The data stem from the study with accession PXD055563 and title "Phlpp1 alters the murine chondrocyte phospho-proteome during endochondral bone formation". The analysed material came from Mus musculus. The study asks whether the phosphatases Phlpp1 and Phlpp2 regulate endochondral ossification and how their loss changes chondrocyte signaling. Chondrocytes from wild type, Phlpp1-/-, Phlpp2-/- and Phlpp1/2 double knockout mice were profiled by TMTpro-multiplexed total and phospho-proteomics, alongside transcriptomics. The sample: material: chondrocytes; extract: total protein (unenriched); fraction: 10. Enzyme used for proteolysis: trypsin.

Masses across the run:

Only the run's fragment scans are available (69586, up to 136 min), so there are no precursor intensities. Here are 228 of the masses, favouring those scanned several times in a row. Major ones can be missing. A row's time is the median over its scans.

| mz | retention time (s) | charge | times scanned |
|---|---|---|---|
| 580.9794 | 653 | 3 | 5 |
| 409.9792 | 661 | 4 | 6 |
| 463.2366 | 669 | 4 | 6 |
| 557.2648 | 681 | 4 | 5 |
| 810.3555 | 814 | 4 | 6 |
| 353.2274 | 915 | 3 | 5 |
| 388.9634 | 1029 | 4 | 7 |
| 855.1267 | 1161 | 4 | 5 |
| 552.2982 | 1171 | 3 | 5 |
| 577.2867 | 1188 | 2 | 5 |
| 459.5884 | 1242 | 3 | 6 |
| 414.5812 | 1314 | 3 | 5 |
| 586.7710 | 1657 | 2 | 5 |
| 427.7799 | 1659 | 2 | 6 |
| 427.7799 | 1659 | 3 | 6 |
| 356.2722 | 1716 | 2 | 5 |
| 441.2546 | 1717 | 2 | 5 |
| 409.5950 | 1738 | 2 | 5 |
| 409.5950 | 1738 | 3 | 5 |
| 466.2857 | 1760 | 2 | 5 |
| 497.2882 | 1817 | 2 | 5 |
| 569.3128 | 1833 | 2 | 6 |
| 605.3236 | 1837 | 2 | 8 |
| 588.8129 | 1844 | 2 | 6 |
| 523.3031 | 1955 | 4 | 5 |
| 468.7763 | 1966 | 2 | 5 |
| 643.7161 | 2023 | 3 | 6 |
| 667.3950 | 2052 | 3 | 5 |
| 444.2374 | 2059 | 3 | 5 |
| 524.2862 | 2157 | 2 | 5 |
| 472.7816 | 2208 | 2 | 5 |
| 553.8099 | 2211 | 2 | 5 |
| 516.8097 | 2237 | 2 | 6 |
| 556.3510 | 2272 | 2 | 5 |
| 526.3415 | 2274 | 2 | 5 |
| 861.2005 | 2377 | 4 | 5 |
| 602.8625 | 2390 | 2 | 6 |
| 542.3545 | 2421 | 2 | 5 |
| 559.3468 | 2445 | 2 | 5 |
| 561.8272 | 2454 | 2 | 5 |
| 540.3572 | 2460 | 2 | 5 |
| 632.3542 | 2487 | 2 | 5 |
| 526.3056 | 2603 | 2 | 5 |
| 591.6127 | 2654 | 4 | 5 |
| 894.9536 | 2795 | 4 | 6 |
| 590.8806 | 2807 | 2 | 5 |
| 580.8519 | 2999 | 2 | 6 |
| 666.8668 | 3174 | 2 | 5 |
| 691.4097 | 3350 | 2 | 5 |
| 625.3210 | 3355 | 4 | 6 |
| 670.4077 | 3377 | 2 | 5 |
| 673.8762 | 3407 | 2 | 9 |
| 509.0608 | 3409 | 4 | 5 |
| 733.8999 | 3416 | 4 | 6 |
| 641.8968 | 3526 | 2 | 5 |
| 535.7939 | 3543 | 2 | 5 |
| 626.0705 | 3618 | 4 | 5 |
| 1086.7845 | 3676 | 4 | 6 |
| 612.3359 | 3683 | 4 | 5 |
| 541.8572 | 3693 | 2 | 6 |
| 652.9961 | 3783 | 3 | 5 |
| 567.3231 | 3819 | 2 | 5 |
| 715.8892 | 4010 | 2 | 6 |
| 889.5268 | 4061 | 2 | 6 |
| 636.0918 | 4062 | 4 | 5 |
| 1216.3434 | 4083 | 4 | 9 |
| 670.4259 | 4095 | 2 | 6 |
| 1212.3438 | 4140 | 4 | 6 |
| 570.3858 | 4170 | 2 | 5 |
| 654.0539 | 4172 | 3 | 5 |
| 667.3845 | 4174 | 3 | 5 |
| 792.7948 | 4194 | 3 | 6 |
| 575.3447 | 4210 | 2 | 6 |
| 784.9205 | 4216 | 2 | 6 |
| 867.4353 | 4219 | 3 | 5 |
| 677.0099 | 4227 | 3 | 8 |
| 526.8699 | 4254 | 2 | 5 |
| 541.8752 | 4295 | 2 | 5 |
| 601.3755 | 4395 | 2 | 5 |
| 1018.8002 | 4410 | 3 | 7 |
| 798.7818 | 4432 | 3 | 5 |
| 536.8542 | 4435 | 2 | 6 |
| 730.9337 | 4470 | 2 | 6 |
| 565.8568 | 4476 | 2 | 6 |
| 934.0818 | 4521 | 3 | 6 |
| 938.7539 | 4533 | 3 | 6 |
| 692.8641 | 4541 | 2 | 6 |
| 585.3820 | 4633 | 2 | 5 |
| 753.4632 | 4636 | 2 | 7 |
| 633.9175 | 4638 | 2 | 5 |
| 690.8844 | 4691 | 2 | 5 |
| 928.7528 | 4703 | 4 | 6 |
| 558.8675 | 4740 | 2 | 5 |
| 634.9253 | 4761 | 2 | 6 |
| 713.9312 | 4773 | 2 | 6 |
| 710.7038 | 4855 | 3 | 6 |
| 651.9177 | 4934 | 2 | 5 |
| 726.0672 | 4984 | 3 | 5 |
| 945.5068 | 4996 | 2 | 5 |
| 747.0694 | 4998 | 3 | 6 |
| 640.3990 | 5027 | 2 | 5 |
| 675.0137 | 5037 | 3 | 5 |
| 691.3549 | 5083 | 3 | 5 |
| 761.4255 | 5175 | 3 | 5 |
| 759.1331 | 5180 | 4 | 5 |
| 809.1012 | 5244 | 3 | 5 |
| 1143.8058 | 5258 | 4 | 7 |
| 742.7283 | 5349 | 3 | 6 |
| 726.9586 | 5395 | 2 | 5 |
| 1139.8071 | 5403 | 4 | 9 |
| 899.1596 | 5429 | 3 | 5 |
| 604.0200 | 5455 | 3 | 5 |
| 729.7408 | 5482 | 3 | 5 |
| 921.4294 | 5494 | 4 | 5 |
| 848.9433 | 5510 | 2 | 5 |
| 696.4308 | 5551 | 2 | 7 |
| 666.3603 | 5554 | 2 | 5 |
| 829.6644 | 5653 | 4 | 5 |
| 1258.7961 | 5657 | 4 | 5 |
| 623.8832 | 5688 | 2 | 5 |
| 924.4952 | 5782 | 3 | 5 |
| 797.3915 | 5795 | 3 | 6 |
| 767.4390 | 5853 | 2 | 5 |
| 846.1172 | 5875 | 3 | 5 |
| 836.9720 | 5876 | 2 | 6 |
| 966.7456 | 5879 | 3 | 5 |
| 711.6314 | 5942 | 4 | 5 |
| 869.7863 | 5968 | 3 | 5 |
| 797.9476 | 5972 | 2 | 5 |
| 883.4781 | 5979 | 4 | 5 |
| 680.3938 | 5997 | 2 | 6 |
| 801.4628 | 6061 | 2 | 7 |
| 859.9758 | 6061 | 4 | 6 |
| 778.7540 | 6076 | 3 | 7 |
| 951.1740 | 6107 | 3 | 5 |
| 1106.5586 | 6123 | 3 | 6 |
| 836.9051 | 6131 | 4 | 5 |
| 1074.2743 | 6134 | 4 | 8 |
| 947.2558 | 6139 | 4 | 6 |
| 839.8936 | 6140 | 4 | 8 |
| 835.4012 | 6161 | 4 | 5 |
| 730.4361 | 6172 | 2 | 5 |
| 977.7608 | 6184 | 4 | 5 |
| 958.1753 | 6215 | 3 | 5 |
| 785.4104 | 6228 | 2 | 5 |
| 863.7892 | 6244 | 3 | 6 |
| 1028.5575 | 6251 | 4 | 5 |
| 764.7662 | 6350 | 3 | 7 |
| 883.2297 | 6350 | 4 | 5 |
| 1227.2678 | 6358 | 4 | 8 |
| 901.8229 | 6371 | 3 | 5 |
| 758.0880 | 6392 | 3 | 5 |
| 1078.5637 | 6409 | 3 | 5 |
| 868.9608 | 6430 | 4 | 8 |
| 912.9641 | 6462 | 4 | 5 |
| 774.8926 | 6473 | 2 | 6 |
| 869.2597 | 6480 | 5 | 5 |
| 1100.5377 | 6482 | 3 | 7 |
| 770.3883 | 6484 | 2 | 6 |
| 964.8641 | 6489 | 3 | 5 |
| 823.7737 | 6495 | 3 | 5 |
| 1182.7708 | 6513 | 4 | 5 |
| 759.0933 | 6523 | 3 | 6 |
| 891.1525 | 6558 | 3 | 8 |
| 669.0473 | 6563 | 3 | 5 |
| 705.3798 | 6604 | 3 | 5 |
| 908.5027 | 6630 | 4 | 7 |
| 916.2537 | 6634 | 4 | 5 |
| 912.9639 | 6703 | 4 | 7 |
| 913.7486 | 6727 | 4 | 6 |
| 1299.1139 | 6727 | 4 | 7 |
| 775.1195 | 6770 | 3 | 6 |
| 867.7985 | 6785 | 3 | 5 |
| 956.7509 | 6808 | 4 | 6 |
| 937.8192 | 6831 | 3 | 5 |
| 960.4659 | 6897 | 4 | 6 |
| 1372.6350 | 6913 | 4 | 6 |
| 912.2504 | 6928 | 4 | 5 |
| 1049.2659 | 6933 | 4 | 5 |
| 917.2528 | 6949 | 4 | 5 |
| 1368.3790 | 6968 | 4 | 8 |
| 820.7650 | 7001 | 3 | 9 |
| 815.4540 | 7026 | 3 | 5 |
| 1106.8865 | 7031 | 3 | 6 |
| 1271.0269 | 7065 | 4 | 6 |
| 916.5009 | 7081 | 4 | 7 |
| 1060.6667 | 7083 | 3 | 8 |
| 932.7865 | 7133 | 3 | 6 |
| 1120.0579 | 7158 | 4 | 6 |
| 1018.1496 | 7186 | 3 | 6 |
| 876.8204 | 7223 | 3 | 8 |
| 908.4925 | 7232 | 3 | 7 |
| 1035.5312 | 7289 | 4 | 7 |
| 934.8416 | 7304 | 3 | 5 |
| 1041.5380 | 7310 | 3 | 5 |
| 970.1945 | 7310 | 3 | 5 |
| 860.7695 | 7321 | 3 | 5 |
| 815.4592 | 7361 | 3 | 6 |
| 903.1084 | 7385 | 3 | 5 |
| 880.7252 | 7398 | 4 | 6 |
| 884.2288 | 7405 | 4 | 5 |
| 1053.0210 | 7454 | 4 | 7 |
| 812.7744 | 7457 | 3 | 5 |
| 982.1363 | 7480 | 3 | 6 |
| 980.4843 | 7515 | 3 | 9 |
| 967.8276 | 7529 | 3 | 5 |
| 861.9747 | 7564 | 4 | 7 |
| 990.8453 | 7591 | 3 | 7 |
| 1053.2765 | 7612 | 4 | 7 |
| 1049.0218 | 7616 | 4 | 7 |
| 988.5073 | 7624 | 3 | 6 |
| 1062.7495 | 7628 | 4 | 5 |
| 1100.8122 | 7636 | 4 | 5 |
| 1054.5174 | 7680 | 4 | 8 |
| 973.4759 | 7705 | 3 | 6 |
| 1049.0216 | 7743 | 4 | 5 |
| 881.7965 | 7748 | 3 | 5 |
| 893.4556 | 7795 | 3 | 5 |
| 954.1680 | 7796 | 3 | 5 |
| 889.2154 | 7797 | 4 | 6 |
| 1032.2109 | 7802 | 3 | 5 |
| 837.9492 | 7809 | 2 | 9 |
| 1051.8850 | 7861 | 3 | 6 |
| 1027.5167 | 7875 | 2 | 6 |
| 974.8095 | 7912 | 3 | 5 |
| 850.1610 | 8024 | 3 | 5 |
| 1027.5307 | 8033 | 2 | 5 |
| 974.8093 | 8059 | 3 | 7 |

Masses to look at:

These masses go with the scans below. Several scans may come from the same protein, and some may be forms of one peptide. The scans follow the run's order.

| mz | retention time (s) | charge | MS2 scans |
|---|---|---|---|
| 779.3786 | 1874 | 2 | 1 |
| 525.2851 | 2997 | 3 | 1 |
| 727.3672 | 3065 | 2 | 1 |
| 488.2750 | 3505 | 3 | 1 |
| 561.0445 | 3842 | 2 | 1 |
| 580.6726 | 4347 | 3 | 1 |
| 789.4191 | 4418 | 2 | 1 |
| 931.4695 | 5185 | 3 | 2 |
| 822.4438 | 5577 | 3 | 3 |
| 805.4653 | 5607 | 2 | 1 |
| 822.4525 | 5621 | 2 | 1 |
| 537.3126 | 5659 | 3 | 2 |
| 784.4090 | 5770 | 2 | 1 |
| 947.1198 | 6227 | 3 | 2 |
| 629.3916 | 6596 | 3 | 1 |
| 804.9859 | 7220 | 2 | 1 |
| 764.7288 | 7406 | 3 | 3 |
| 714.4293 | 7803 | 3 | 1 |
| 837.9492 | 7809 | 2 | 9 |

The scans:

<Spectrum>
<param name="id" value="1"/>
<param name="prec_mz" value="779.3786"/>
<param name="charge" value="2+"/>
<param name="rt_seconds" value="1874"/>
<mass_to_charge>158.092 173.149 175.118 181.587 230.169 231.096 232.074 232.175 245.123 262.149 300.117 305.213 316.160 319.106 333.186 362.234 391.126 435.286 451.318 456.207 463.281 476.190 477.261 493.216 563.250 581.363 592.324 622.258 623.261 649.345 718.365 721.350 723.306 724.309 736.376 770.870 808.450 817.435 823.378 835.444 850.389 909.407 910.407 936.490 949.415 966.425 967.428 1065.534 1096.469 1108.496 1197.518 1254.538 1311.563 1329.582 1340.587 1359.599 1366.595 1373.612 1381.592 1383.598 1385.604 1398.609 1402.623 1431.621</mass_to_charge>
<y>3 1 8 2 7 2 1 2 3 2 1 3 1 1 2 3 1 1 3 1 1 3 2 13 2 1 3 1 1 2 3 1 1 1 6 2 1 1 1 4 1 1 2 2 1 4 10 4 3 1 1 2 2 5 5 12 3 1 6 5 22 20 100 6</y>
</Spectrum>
Candidate sequences:
  [+304.2071]-GTEGSVTEC[+57.0215]ASR, very strong, 99%
Protein: Lysyl oxidase homolog 3 (Loxl3, Q9Z175)
Matched peaks:
y1 175.118
y2 262.149
y3 333.186
y4 493.216
y5 622.258
y6 723.306
y8 909.407
y9 966.425
b1 362.234
b2 463.281
b3 592.324
b4 649.345
b5 736.376
b6 835.444
b7 936.490
b8 1065.534
y1-NH3 158.092
y2-NH3 245.123
y3-NH3 316.160
y4-NH3 476.190
b5-H2O 718.365
b6-H2O 817.435
a2 435.286
internal C[+57.0215]AS 319.106
internal TEC[+57.0215] 391.126
cleaved tag 305.213

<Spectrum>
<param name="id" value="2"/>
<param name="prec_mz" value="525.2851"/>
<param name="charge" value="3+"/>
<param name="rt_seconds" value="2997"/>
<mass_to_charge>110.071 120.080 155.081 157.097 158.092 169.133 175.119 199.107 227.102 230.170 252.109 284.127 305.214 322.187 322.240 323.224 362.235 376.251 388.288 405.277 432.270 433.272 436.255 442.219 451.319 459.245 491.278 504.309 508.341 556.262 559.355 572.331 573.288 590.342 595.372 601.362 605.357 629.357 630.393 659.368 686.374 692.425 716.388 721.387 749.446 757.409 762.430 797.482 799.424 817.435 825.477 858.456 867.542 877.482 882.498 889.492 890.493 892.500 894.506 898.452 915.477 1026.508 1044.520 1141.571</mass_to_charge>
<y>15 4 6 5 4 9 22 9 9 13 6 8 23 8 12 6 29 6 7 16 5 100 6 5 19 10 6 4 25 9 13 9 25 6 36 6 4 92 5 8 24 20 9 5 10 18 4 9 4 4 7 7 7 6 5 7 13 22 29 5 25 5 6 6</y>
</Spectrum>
Candidate sequences:
  [+304.2071]-QPEGTALNHFR, very strong, 99%
Protein: Enhancer of mRNA-decapping protein 4 (Edc4, Q3UJB9)
Matched peaks:
y1 175.119
y2 322.187
y3 459.245
y4 573.288
y5 686.374
y6 757.409
y7 858.456
y8 915.477
y9 1044.520
y10 1141.571
b1 433.272
b3 659.368
b4 716.388
b5 817.435
y1-NH3 158.092
y3-NH3 442.219
y4-NH3 556.262
y8-NH3 898.452
y9-H2O 1026.508
b5-H2O 799.424
a1 405.277
imm. H 110.071
imm. F 120.080
cleaved tag 305.214

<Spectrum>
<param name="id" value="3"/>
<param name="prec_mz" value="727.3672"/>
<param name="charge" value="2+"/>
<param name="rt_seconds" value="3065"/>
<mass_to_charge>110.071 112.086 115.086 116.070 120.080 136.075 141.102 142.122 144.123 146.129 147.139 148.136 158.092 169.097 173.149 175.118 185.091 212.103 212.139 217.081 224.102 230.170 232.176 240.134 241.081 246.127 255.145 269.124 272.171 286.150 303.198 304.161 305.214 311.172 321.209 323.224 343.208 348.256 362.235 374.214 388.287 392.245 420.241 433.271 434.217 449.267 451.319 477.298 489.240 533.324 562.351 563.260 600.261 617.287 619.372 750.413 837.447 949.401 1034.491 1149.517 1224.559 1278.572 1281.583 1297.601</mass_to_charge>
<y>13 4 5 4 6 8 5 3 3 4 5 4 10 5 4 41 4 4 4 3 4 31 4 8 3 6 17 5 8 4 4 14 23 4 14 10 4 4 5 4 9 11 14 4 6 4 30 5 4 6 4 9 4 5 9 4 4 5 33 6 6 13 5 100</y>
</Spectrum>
Candidate sequences:
  [+304.2071]-SLGGMSPSEER, very strong, 99%
Protein: Unconventional myosin-IXa (Myo9a, Q8C170)
Matched peaks:
y1 175.118
y2 304.161
y5 617.287
y9 949.401
b1 392.245
b3 562.351
b4 619.372
b5 750.413
b6 837.447
y1-NH3 158.092
y2-H2O 286.150
y5-NH3 600.261
imm. R-NH3 112.086
cleaved tag 305.214

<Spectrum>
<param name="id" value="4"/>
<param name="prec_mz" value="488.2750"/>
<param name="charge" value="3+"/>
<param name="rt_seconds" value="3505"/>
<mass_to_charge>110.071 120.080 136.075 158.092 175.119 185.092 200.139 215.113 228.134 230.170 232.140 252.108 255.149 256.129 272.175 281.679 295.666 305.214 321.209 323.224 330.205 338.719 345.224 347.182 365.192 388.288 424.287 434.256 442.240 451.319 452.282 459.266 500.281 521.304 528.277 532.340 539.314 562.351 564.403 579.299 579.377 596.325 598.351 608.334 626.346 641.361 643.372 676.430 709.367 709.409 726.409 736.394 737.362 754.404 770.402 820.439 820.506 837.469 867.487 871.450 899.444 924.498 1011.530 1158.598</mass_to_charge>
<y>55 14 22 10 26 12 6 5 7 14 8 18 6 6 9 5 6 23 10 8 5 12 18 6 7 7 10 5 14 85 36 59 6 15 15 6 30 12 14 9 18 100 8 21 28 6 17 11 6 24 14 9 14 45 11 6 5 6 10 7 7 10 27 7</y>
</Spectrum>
Candidate sequences:
  [+304.2071]-FSSQIHNLGR, very strong, 99%
Protein: Lysyl oxidase homolog 3 (Loxl3, Q9Z175)
Matched peaks:
y1 175.119
y2 232.140
y3 345.224
y4 459.266
y5 596.325
y6 709.409
y7 837.469
y8 924.498
y9 1011.530
b1 452.282
b2 539.314
b3 626.346
b4 754.404
b5 867.487
y1-NH3 158.092
y2-NH3 215.113
y4-NH3 442.240
y5-NH3 579.299
y7-NH3 820.439
b2-H2O 521.304
b3-H2O 608.334
b4-H2O 736.394
a1 424.287
a3 598.351
a4 726.409
internal NL-CO 200.139
internal NL 228.134
internal HN 252.108
internal IHN 365.192
imm. H 110.071
imm. F 120.080
cleaved tag 305.214

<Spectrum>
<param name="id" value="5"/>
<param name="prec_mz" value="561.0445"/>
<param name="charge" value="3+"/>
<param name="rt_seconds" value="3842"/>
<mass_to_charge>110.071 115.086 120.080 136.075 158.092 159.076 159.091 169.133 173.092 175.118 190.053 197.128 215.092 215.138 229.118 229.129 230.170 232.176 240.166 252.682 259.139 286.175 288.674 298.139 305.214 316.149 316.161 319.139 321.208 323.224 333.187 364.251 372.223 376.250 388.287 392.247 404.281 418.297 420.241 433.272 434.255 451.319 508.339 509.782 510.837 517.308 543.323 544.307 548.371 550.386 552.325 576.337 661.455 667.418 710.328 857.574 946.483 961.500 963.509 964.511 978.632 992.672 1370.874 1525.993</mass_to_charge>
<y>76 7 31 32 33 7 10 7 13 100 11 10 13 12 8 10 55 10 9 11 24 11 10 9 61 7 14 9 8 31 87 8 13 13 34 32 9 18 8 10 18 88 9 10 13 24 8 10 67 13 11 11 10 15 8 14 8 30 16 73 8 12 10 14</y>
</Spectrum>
Candidate sequences:
  [+304.2071]-SK[+304.2071]PVLPK[+304.2071], strong, 95%
Protein: Unconventional myosin-IXa (Myo9a, Q8C170)
Matched peaks:
y1 451.319
y2 548.371
y3 661.455
y5 857.574
b1 392.247
b4(2+) 510.837
a1 364.251
cleaved tag 305.214

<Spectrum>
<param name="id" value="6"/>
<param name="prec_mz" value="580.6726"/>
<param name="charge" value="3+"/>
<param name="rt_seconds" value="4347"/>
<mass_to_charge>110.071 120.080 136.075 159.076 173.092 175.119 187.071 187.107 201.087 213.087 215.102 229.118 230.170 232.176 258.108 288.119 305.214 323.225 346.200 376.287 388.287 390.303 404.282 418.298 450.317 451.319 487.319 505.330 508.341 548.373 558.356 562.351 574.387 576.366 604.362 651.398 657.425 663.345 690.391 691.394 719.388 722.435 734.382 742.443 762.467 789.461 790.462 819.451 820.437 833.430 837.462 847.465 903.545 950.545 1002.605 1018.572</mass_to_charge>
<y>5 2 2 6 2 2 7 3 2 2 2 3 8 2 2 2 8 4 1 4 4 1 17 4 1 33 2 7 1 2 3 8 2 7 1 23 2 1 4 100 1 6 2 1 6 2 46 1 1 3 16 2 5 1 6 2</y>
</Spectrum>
Candidate sequences:
  [+304.2071]-VTADVIN[+0.9840]AAEK[+304.2071], very strong, 99%
Protein: D-3-phosphoglycerate dehydrogenase (Phgdh, Q61753)
Matched peaks:
y1 451.319
y3 651.398
y4 722.435
y5 837.462
y6 950.545
b1 404.282
b2 505.330
b3 576.366
b4 691.394
b5 790.462
b6 903.545
b7 1018.572
y2-H2O 562.351
y5-H2O 819.451
y5-NH3 820.437
b2-H2O 487.319
b3-H2O 558.356
a1 376.287
a3 548.373
a5 762.467
internal AD-CO 159.076
internal TA 173.092
internal AD 187.071
internal DV-CO 187.107
internal AE 201.087
internal DV 215.102
internal IN[+0.9840] 229.118
internal N[+0.9840]AA 258.108
internal TAD 288.119
cleaved tag 305.214

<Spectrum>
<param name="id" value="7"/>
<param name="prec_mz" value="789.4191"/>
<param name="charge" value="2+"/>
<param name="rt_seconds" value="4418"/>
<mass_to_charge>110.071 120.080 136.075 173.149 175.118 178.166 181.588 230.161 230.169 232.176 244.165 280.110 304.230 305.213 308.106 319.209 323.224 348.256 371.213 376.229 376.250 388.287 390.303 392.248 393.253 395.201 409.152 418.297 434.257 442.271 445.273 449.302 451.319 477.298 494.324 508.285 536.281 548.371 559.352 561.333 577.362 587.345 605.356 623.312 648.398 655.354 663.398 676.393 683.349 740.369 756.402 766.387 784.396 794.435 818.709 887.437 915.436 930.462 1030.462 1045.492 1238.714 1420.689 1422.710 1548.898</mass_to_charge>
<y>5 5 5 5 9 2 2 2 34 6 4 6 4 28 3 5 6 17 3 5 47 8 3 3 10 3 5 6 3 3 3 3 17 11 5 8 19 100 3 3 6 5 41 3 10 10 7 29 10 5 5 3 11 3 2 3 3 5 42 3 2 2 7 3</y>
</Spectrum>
Candidate sequences:
  [+304.2071]-AC[+57.0215]FTMDPK[+304.2071], very strong, 99%
Protein: Valine--tRNA ligase (Vars1, Q9Z1Q9)
Matched peaks:
y1 451.319
y2 548.371
y3 663.398
y4 794.435
b1 376.250
b2 536.281
b3 683.349
b4 784.396
b5 915.436
b6 1030.462
b4-H2O 766.387
a1 348.256
a2 508.285
a3 655.354
a4 756.402
a5 887.437
internal C[+57.0215]F-CO 280.110
internal C[+57.0215]F 308.106
internal C[+57.0215]FT 409.152
imm. F 120.080
cleaved tag 305.213

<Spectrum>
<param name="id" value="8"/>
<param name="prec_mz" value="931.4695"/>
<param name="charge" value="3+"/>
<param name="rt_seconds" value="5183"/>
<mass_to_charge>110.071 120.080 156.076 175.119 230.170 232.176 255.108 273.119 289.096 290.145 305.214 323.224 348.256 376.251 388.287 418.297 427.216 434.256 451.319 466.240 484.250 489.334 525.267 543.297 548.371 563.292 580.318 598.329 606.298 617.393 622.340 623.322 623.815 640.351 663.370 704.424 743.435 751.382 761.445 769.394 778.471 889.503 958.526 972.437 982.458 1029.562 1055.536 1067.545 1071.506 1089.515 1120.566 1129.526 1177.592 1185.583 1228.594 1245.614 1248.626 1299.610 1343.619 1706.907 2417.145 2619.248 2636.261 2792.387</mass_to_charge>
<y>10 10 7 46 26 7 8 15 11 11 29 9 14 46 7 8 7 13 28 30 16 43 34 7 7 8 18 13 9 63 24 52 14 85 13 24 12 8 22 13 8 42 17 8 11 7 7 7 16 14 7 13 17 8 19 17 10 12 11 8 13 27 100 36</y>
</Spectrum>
Candidate sequences:
  [+304.2071]-ALQSGQC[+57.0215]AGAALDVFTEEPPRDR, very strong, 99%
Protein: D-3-phosphoglycerate dehydrogenase (Phgdh, Q61753)
Matched peaks:
y1 175.119
y2 290.145
y4 543.297
y5 640.351
y6 769.394
y10 1245.614
y22 2417.145
b1 376.251
b2 489.334
b3 617.393
b4 704.424
b5 761.445
b6 889.503
b8 1120.566
b9 1177.592
b10 1248.626
y2-NH3 273.119
y5-H2O 622.340
y6-H2O 751.382
y8-NH3 982.458
y9-NH3 1129.526
y10-NH3 1228.594
y11-NH3 1343.619
b5-H2O 743.435
a1 348.256
precursor 2792.387
internal QC[+57.0215] 289.096
internal PPRD 466.240
imm. F 120.080
cleaved tag 305.214

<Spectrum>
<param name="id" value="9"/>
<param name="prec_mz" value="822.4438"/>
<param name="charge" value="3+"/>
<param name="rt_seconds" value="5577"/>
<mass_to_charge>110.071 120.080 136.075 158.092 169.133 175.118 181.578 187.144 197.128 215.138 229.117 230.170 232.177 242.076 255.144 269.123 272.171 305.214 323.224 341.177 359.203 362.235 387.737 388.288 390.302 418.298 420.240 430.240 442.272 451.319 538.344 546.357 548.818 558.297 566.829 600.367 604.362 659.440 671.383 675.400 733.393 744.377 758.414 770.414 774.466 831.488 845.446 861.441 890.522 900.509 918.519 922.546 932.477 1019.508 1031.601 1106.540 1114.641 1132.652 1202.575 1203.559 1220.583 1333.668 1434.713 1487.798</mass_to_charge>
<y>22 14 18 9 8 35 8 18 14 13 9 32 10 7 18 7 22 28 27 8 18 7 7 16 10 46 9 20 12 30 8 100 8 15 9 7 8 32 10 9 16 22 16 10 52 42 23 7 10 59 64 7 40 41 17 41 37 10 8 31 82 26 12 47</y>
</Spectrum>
Candidate sequences:
  [+304.2071]-LQLDGSLTLNSSSSSLQASPR, very strong, 99%
Protein: Enhancer of mRNA-decapping protein 4 (Edc4, Q3UJB9)
Matched peaks:
y1 175.118
y2 272.171
y3 359.203
y4 430.240
y5 558.297
y6 671.383
y7 758.414
y8 845.446
y9 932.477
y10 1019.508
y11 1106.540
y12 1220.583
y13 1333.668
y14 1434.713
b1 418.298
b2 546.357
b3 659.440
b4 774.466
b5 831.488
b6 918.519
b7 1031.601
b8 1132.652
y1-NH3 158.092
y2-NH3 255.144
y12-H2O 1202.575
y12-NH3 1203.559
b6-H2O 900.509
b8-H2O 1114.641
a1 390.302
a6 890.522
internal LT-CO 187.144
internal LT-H2O 197.128
internal LT 215.138
internal LD 229.117
cleaved tag 305.214

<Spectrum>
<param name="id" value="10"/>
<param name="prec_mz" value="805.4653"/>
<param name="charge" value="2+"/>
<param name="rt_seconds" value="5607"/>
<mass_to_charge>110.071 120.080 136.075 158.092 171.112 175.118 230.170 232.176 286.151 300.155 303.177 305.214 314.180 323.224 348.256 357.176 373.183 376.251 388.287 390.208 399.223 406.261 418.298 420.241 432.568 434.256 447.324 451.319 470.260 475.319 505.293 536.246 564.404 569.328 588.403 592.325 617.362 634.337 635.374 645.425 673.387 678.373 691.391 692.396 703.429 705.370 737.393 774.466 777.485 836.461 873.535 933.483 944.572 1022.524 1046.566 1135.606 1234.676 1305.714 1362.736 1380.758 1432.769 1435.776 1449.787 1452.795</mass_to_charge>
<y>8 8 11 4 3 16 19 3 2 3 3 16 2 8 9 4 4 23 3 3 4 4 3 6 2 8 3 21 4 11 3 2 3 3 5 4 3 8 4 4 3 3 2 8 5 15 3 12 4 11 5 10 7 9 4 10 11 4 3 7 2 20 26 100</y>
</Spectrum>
Candidate sequences:
  [+304.2071]-AVLGEVALYSGAR, very strong, 99%
Protein: Valine--tRNA ligase (Vars1, Q9Z1Q9)
Matched peaks:
y1 175.118
y3 303.177
y4 390.208
y7 737.393
y8 836.461
y10 1022.524
y11 1135.606
y12 1234.676
b1 376.251
b2 475.319
b3 588.403
b4 645.425
b5 774.466
b6 873.535
b7 944.572
y1-NH3 158.092
y3-NH3 286.151
y4-NH3 373.183
y5-NH3 536.246
a1 348.256
a2 447.324
internal LGE 300.155
internal GEVA 357.176
internal VLGE 399.223
imm. Y 136.075
cleaved tag 305.214

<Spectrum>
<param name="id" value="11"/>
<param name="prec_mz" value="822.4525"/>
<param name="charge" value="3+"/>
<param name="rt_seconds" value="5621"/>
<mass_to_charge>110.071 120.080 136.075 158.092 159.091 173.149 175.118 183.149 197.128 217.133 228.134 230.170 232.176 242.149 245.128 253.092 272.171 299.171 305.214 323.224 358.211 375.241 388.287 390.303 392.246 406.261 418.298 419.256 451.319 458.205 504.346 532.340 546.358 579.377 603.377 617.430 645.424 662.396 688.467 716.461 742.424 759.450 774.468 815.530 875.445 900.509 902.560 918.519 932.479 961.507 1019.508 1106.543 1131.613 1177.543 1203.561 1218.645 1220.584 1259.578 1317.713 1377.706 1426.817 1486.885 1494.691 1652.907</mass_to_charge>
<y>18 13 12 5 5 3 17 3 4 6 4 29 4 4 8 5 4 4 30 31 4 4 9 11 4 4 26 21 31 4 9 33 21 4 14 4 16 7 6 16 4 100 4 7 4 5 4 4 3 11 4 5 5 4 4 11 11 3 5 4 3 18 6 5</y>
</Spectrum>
Same precursor as scan 9. Shared peaks include scan 9's b4, b6, y1, y2, y9, y10, y11 and y12.
Candidate sequences:
  [+304.2071]-LQLDGSLTLNSSSSSLQASPR, strong, 90%
Protein: Enhancer of mRNA-decapping protein 4 (Edc4, Q3UJB9)
Matched peaks:
y1 175.118
y2 272.171
y9 932.479
y10 1019.508
y11 1106.543
y12 1220.584
b1 418.298
b2 546.358
b4 774.468
b6 918.519
y1-NH3 158.092
y12-NH3 1203.561
b6-H2O 900.509
a1 390.303
cleaved tag 305.214

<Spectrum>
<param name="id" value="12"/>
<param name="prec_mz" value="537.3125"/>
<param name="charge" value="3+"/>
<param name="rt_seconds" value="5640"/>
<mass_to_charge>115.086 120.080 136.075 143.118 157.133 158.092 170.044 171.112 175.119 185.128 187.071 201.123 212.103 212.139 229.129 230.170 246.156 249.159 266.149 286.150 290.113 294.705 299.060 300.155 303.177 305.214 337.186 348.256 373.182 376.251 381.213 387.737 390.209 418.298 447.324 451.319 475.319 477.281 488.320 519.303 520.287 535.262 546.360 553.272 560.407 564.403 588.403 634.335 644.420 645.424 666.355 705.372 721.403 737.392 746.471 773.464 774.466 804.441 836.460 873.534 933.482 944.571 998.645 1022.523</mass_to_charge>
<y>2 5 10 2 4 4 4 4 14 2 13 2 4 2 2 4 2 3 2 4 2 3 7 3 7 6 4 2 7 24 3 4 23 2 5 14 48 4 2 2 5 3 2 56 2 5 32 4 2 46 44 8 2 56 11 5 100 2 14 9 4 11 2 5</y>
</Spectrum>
The same neutral mass as scan 10, in a different charge state. Recurring here: that scan's b6, b7, y1, y3, y4, y7, y8 and y10.
Candidate sequences:
  [+304.2071]-AVLGEVALYSGAR, very strong, 99%
Protein: Valine--tRNA ligase (Vars1, Q9Z1Q9)
Matched peaks:
y1 175.119
y2 246.156
y3 303.177
y4 390.209
y5 553.272
y6 666.355
y7 737.392
y8 836.460
y10 1022.523
b1 376.251
b2 475.319
b3 588.403
b4 645.424
b5 774.466
b6 873.534
b7 944.571
y1-NH3 158.092
y2-NH3 229.129
y3-NH3 286.150
y4-NH3 373.182
y5-H2O 535.262
a1 348.256
a2 447.324
a3 560.407
a5 746.471
internal LG-CO 143.118
internal AL-CO 157.133
internal LG 171.112
internal AL 185.128
internal GE 187.071
internal LGE 300.155
imm. Y 136.075
cleaved tag 305.214
Likely interfering peptide: [+304.2071]-AEEAVELLK[+304.2071]/3 at m/z 537.33, with y1 451.319, y2 564.403, b3 634.335, b4 705.372, b5 804.441, b6 933.482

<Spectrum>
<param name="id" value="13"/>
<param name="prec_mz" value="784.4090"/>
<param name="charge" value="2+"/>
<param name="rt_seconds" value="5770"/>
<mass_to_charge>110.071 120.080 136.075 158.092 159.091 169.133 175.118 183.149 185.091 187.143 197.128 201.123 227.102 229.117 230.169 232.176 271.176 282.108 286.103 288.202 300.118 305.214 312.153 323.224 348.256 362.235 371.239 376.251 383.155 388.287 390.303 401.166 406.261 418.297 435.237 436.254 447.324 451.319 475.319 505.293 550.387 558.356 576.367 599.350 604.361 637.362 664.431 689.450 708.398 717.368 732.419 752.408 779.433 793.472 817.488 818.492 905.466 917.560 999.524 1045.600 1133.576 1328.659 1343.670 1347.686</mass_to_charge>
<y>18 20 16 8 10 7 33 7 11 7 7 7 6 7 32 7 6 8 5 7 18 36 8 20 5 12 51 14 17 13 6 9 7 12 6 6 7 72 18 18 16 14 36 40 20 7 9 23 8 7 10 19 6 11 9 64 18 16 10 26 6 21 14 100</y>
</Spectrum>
Candidate sequences:
  [+304.2071]-AEVWDLDM[+15.9949]LR, very strong, 99%
Protein: Enhancer of mRNA-decapping protein 4 (Edc4, Q3UJB9)
Matched peaks:
y1 175.118
y2 288.202
y3 435.237
b1 376.251
b2 505.293
b3 604.361
b5 905.466
b7 1133.576
y1-NH3 158.092
y2-NH3 271.176
y3-CH4SO 371.239
y5-CH4SO 599.350
y8-CH4SO 999.524
a1 348.256
a3 576.367
precursor-CH4SO(2+) 752.408
imm. W 159.091
cleaved tag 305.214

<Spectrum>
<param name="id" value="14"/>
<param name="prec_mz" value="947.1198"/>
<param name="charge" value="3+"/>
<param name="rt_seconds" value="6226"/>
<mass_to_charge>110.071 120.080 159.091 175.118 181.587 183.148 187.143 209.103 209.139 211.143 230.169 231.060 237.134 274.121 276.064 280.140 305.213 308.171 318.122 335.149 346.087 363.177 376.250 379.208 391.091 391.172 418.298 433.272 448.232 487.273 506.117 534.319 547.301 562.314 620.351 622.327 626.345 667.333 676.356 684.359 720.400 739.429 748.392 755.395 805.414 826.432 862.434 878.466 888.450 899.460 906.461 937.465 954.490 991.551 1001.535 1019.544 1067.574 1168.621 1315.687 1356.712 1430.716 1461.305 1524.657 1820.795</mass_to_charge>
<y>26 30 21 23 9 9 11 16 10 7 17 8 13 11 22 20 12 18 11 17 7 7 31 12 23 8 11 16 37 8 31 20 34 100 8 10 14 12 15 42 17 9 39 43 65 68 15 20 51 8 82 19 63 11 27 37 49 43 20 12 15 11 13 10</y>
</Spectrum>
Candidate sequences:
  [+304.2071]-AGEWGTIC[+57.0215]DDDFTLQAAHVLC[+57.0215]R, very strong, 99%
Protein: Lysyl oxidase homolog 3 (Loxl3, Q9Z175)
Matched peaks:
y1 175.118
y2 335.149
y3 448.232
y4 547.301
y5 684.359
y6 755.395
y7 826.432
y8 954.490
y9 1067.574
y10 1168.621
y11 1315.687
y12 1430.716
y15 1820.795
b1 376.250
b2 433.272
b3 562.314
b4 748.392
b5 805.414
b6 906.461
b7 1019.544
b11 1524.657
y2-NH3 318.122
y5-NH3 667.333
y8-NH3 937.465
b6-H2O 888.450
b7-H2O 1001.535
a3 534.319
a4 720.400
a6 878.466
a7 991.551
internal AH 209.103
internal HV-CO 209.139
internal DD 231.060
internal HV 237.134
internal IC[+57.0215] 274.121
internal C[+57.0215]D 276.064
internal AAH 280.140
internal AHV 308.171
internal DDD 346.087
internal AAHV 379.208
internal C[+57.0215]DD 391.091
internal C[+57.0215]DDD 506.117
imm. H 110.071
imm. F 120.080
imm. W 159.091
cleaved tag 305.213

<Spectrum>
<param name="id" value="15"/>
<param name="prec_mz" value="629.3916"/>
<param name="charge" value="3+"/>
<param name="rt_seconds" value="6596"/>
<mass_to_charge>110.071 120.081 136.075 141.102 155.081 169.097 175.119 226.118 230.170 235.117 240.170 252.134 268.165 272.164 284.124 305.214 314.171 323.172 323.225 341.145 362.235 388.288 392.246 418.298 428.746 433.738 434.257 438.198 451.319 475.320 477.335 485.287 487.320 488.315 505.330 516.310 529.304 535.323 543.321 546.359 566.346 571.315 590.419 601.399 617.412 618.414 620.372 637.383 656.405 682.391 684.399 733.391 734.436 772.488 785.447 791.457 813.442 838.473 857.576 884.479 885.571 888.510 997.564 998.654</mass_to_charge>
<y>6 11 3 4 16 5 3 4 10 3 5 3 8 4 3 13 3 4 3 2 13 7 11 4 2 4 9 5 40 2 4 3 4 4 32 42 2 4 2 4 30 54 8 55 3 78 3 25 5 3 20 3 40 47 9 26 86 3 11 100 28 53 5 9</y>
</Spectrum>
Candidate sequences:
  [+304.2071]-SLLPGLLPGPADK[+304.2071], very strong, 99%
Protein: Enhancer of mRNA-decapping protein 4 (Edc4, Q3UJB9)
Matched peaks:
y1 451.319
y2 566.346
y3 637.383
y4 734.436
y5 791.457
y6 888.510
b1 392.246
b2 505.330
b3 618.414
b5 772.488
b6 885.571
b7 998.654
b2-H2O 487.320
a2 477.335
a3 590.419
a6 857.576
internal PA-CO 141.102
internal PG 155.081
internal PA 169.097
internal GPA 226.118
internal PGP 252.134
internal LPG 268.165
internal PAD 284.124
internal PGPA 323.172
internal GPAD 341.145
internal PGPAD 438.198
internal PGLLPG 535.323
cleaved tag 305.214

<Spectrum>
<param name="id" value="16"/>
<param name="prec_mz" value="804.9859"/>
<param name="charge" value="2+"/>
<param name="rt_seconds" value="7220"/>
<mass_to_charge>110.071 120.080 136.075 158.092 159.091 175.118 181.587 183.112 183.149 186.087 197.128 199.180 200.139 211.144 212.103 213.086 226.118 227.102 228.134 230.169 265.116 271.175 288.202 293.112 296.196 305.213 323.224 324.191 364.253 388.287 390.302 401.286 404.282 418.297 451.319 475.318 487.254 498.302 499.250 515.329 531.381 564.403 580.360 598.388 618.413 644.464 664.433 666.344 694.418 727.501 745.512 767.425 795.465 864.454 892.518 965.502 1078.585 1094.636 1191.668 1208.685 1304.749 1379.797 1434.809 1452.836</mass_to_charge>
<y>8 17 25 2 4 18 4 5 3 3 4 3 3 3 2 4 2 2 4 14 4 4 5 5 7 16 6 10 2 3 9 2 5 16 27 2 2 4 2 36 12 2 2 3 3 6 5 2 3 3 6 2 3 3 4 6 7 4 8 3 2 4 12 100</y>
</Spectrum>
Candidate sequences:
  [+304.2071]-LLLTYADNILR, very strong, 99%
Protein: Peptide-N(4)-(N-acetyl-beta-glucosaminyl)asparagine amidase (Ngly1, Q9JI78)
Matched peaks:
y1 175.118
y2 288.202
y3 401.286
y4 515.329
y7 864.454
y8 965.502
y9 1078.585
y10 1191.668
b1 418.297
b2 531.381
b3 644.464
b4 745.512
b7 1094.636
b8 1208.685
y1-NH3 158.092
y2-NH3 271.175
y4-NH3 498.302
b4-H2O 727.501
b9-NH3 1304.749
a1 390.302
imm. Y 136.075
cleaved tag 305.213

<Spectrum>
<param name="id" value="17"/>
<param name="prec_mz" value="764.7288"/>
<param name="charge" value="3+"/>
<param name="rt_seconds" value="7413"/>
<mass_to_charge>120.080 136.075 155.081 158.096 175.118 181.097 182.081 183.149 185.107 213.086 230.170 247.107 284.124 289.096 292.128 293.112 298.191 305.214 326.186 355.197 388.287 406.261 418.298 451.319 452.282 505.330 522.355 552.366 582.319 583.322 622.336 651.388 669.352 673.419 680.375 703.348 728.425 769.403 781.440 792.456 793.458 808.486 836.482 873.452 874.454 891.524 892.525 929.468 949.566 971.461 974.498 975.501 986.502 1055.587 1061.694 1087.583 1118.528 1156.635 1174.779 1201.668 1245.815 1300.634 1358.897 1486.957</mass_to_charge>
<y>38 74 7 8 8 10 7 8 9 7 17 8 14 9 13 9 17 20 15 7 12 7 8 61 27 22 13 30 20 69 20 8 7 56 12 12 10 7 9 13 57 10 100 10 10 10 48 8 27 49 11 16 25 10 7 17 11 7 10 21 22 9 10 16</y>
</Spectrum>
Candidate sequences: no peptide assigned

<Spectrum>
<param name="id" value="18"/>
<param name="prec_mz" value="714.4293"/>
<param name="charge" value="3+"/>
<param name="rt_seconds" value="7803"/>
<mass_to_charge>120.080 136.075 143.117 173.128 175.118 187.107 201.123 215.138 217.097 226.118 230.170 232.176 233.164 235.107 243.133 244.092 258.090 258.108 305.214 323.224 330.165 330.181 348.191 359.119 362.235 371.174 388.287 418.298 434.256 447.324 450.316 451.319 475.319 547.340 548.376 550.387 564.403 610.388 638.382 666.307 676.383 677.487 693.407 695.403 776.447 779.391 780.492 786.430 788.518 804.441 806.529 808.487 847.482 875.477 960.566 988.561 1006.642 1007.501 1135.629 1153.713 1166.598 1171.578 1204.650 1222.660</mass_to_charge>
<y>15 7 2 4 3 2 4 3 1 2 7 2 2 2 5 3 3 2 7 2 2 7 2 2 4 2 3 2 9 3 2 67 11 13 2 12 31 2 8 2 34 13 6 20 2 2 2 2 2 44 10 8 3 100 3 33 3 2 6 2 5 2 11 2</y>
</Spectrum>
Candidate sequences:
  [+304.2071]-ELEQAIFSLELLK[+304.2071], very strong, 99%
Protein: Unconventional myosin-IXa (Myo9a, Q8C170)
Matched peaks:
y1 451.319
y2 564.403
y3 677.487
y4 806.529
y6 1006.642
y7 1153.713
b1 434.256
b2 547.340
b3 676.383
b4 804.441
b5 875.477
b6 988.561
b7 1135.629
b8 1222.660
y4-H2O 788.518
b4-H2O 786.430
b8-H2O 1204.650
a4 776.447
a5 847.482
a6 960.566
internal SL-CO 173.128
internal SL 201.123
internal LE-CO 215.138
internal FS-H2O 217.097
internal FS 235.107
internal LE 243.133
internal EQ 258.108
internal SLE 330.165
internal IFS-H2O 330.181
internal IFS 348.191
imm. F 120.080
cleaved tag 305.214

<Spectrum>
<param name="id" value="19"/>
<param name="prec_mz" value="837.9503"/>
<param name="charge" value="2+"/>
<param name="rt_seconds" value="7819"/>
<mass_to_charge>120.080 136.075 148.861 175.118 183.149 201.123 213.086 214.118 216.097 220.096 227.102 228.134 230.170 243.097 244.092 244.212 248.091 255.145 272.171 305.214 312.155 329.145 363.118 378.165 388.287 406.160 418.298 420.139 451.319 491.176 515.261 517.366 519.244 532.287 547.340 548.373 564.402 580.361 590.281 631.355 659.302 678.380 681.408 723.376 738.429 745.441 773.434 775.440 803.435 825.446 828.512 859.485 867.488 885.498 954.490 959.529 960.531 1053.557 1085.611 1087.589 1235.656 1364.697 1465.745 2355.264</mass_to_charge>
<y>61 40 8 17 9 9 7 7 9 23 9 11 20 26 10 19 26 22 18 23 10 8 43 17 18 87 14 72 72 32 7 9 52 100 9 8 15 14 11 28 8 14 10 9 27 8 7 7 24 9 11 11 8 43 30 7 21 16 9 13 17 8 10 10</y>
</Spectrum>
Candidate sequences:
  [+42.0106]-AEYLASIFGTEK[+304.2071], very strong, 99%
Protein: Splicing factor U2AF 35 kDa subunit (U2af1, Q9D883) (or a close relative)
Matched peaks:
y1 451.319
y2 580.361
y3 681.408
y4 738.429
y5 885.498
y7 1085.611
b2 243.097
b3 406.160
b4 519.244
b5 590.281
y5-H2O 867.488
b6-H2O 659.302
a3 378.165
imm. F 120.080
imm. Y 136.075
cleaved tag 305.214

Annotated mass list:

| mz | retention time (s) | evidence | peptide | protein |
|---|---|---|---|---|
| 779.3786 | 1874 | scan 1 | [+304.2071]-GTEGSVTEC[+57.0215]ASR | Loxl3 |
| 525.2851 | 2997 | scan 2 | [+304.2071]-QPEGTALNHFR | Edc4 |
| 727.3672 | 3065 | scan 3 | [+304.2071]-SLGGMSPSEER | Myo9a |
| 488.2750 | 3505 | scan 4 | [+304.2071]-FSSQIHNLGR | Loxl3 |
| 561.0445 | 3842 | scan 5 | [+304.2071]-SK[+304.2071]PVLPK[+304.2071] | Myo9a |
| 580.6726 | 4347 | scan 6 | [+304.2071]-VTADVIN[+0.9840]AAEK[+304.2071] | Phgdh |
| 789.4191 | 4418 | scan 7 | [+304.2071]-AC[+57.0215]FTMDPK[+304.2071] | Vars1 |
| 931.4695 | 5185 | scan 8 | [+304.2071]-ALQSGQC[+57.0215]AGAALDVFTEEPPRDR | Phgdh |
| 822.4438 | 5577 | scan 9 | [+304.2071]-LQLDGSLTLNSSSSSLQASPR | Edc4 |
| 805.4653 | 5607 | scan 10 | [+304.2071]-AVLGEVALYSGAR | Vars1 |
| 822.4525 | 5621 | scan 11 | [+304.2071]-LQLDGSLTLNSSSSSLQASPR | Edc4 |
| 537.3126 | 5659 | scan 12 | [+304.2071]-AVLGEVALYSGAR | Vars1 |
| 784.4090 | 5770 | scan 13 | [+304.2071]-AEVWDLDM[+15.9949]LR | Edc4 |
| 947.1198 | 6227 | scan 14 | [+304.2071]-AGEWGTIC[+57.0215]DDDFTLQAAHVLC[+57.0215]R | Loxl3 |
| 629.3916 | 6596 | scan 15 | [+304.2071]-SLLPGLLPGPADK[+304.2071] | Edc4 |
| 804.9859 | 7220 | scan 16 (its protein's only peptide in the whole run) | [+304.2071]-LLLTYADNILR | Ngly1 (rests on one peptide) |
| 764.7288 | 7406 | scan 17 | unknown | - |
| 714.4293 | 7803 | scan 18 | [+304.2071]-ELEQAIFSLELLK[+304.2071] | Myo9a |
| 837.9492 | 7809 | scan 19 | [+42.0106]-AEYLASIFGTEK[+304.2071] | U2af1 (or a close relative) |

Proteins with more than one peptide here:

- Scans 1, 4 and 14: 3 peptides of Lysyl oxidase homolog 3 (Loxl3, Q9Z175). These scans cover residues 64-85, 117-128 and 581-590 of its 754 residues.
- Scans 2, 9, 11, 13 and 15: 4 peptides of Enhancer of mRNA-decapping protein 4 (Edc4, Q3UJB9). These scans cover residues 223-233, 264-273 and 662-695 of its 1406 residues.
- Scans 3, 5 and 18: 3 peptides of Unconventional myosin-IXa (Myo9a, Q8C170). These scans cover residues 849-855, 1280-1292 and 1295-1305 of its 2542 residues.
- Scans 6 and 8: 2 peptides of D-3-phosphoglycerate dehydrogenase (Phgdh, Q61753). These scans cover residues 59-69 and 248-270 of its 533 residues.
- Scans 7, 10 and 12: 2 peptides of Valine--tRNA ligase (Vars1, Q9Z1Q9). These scans cover residues 202-214 and 442-449 of its 1263 residues.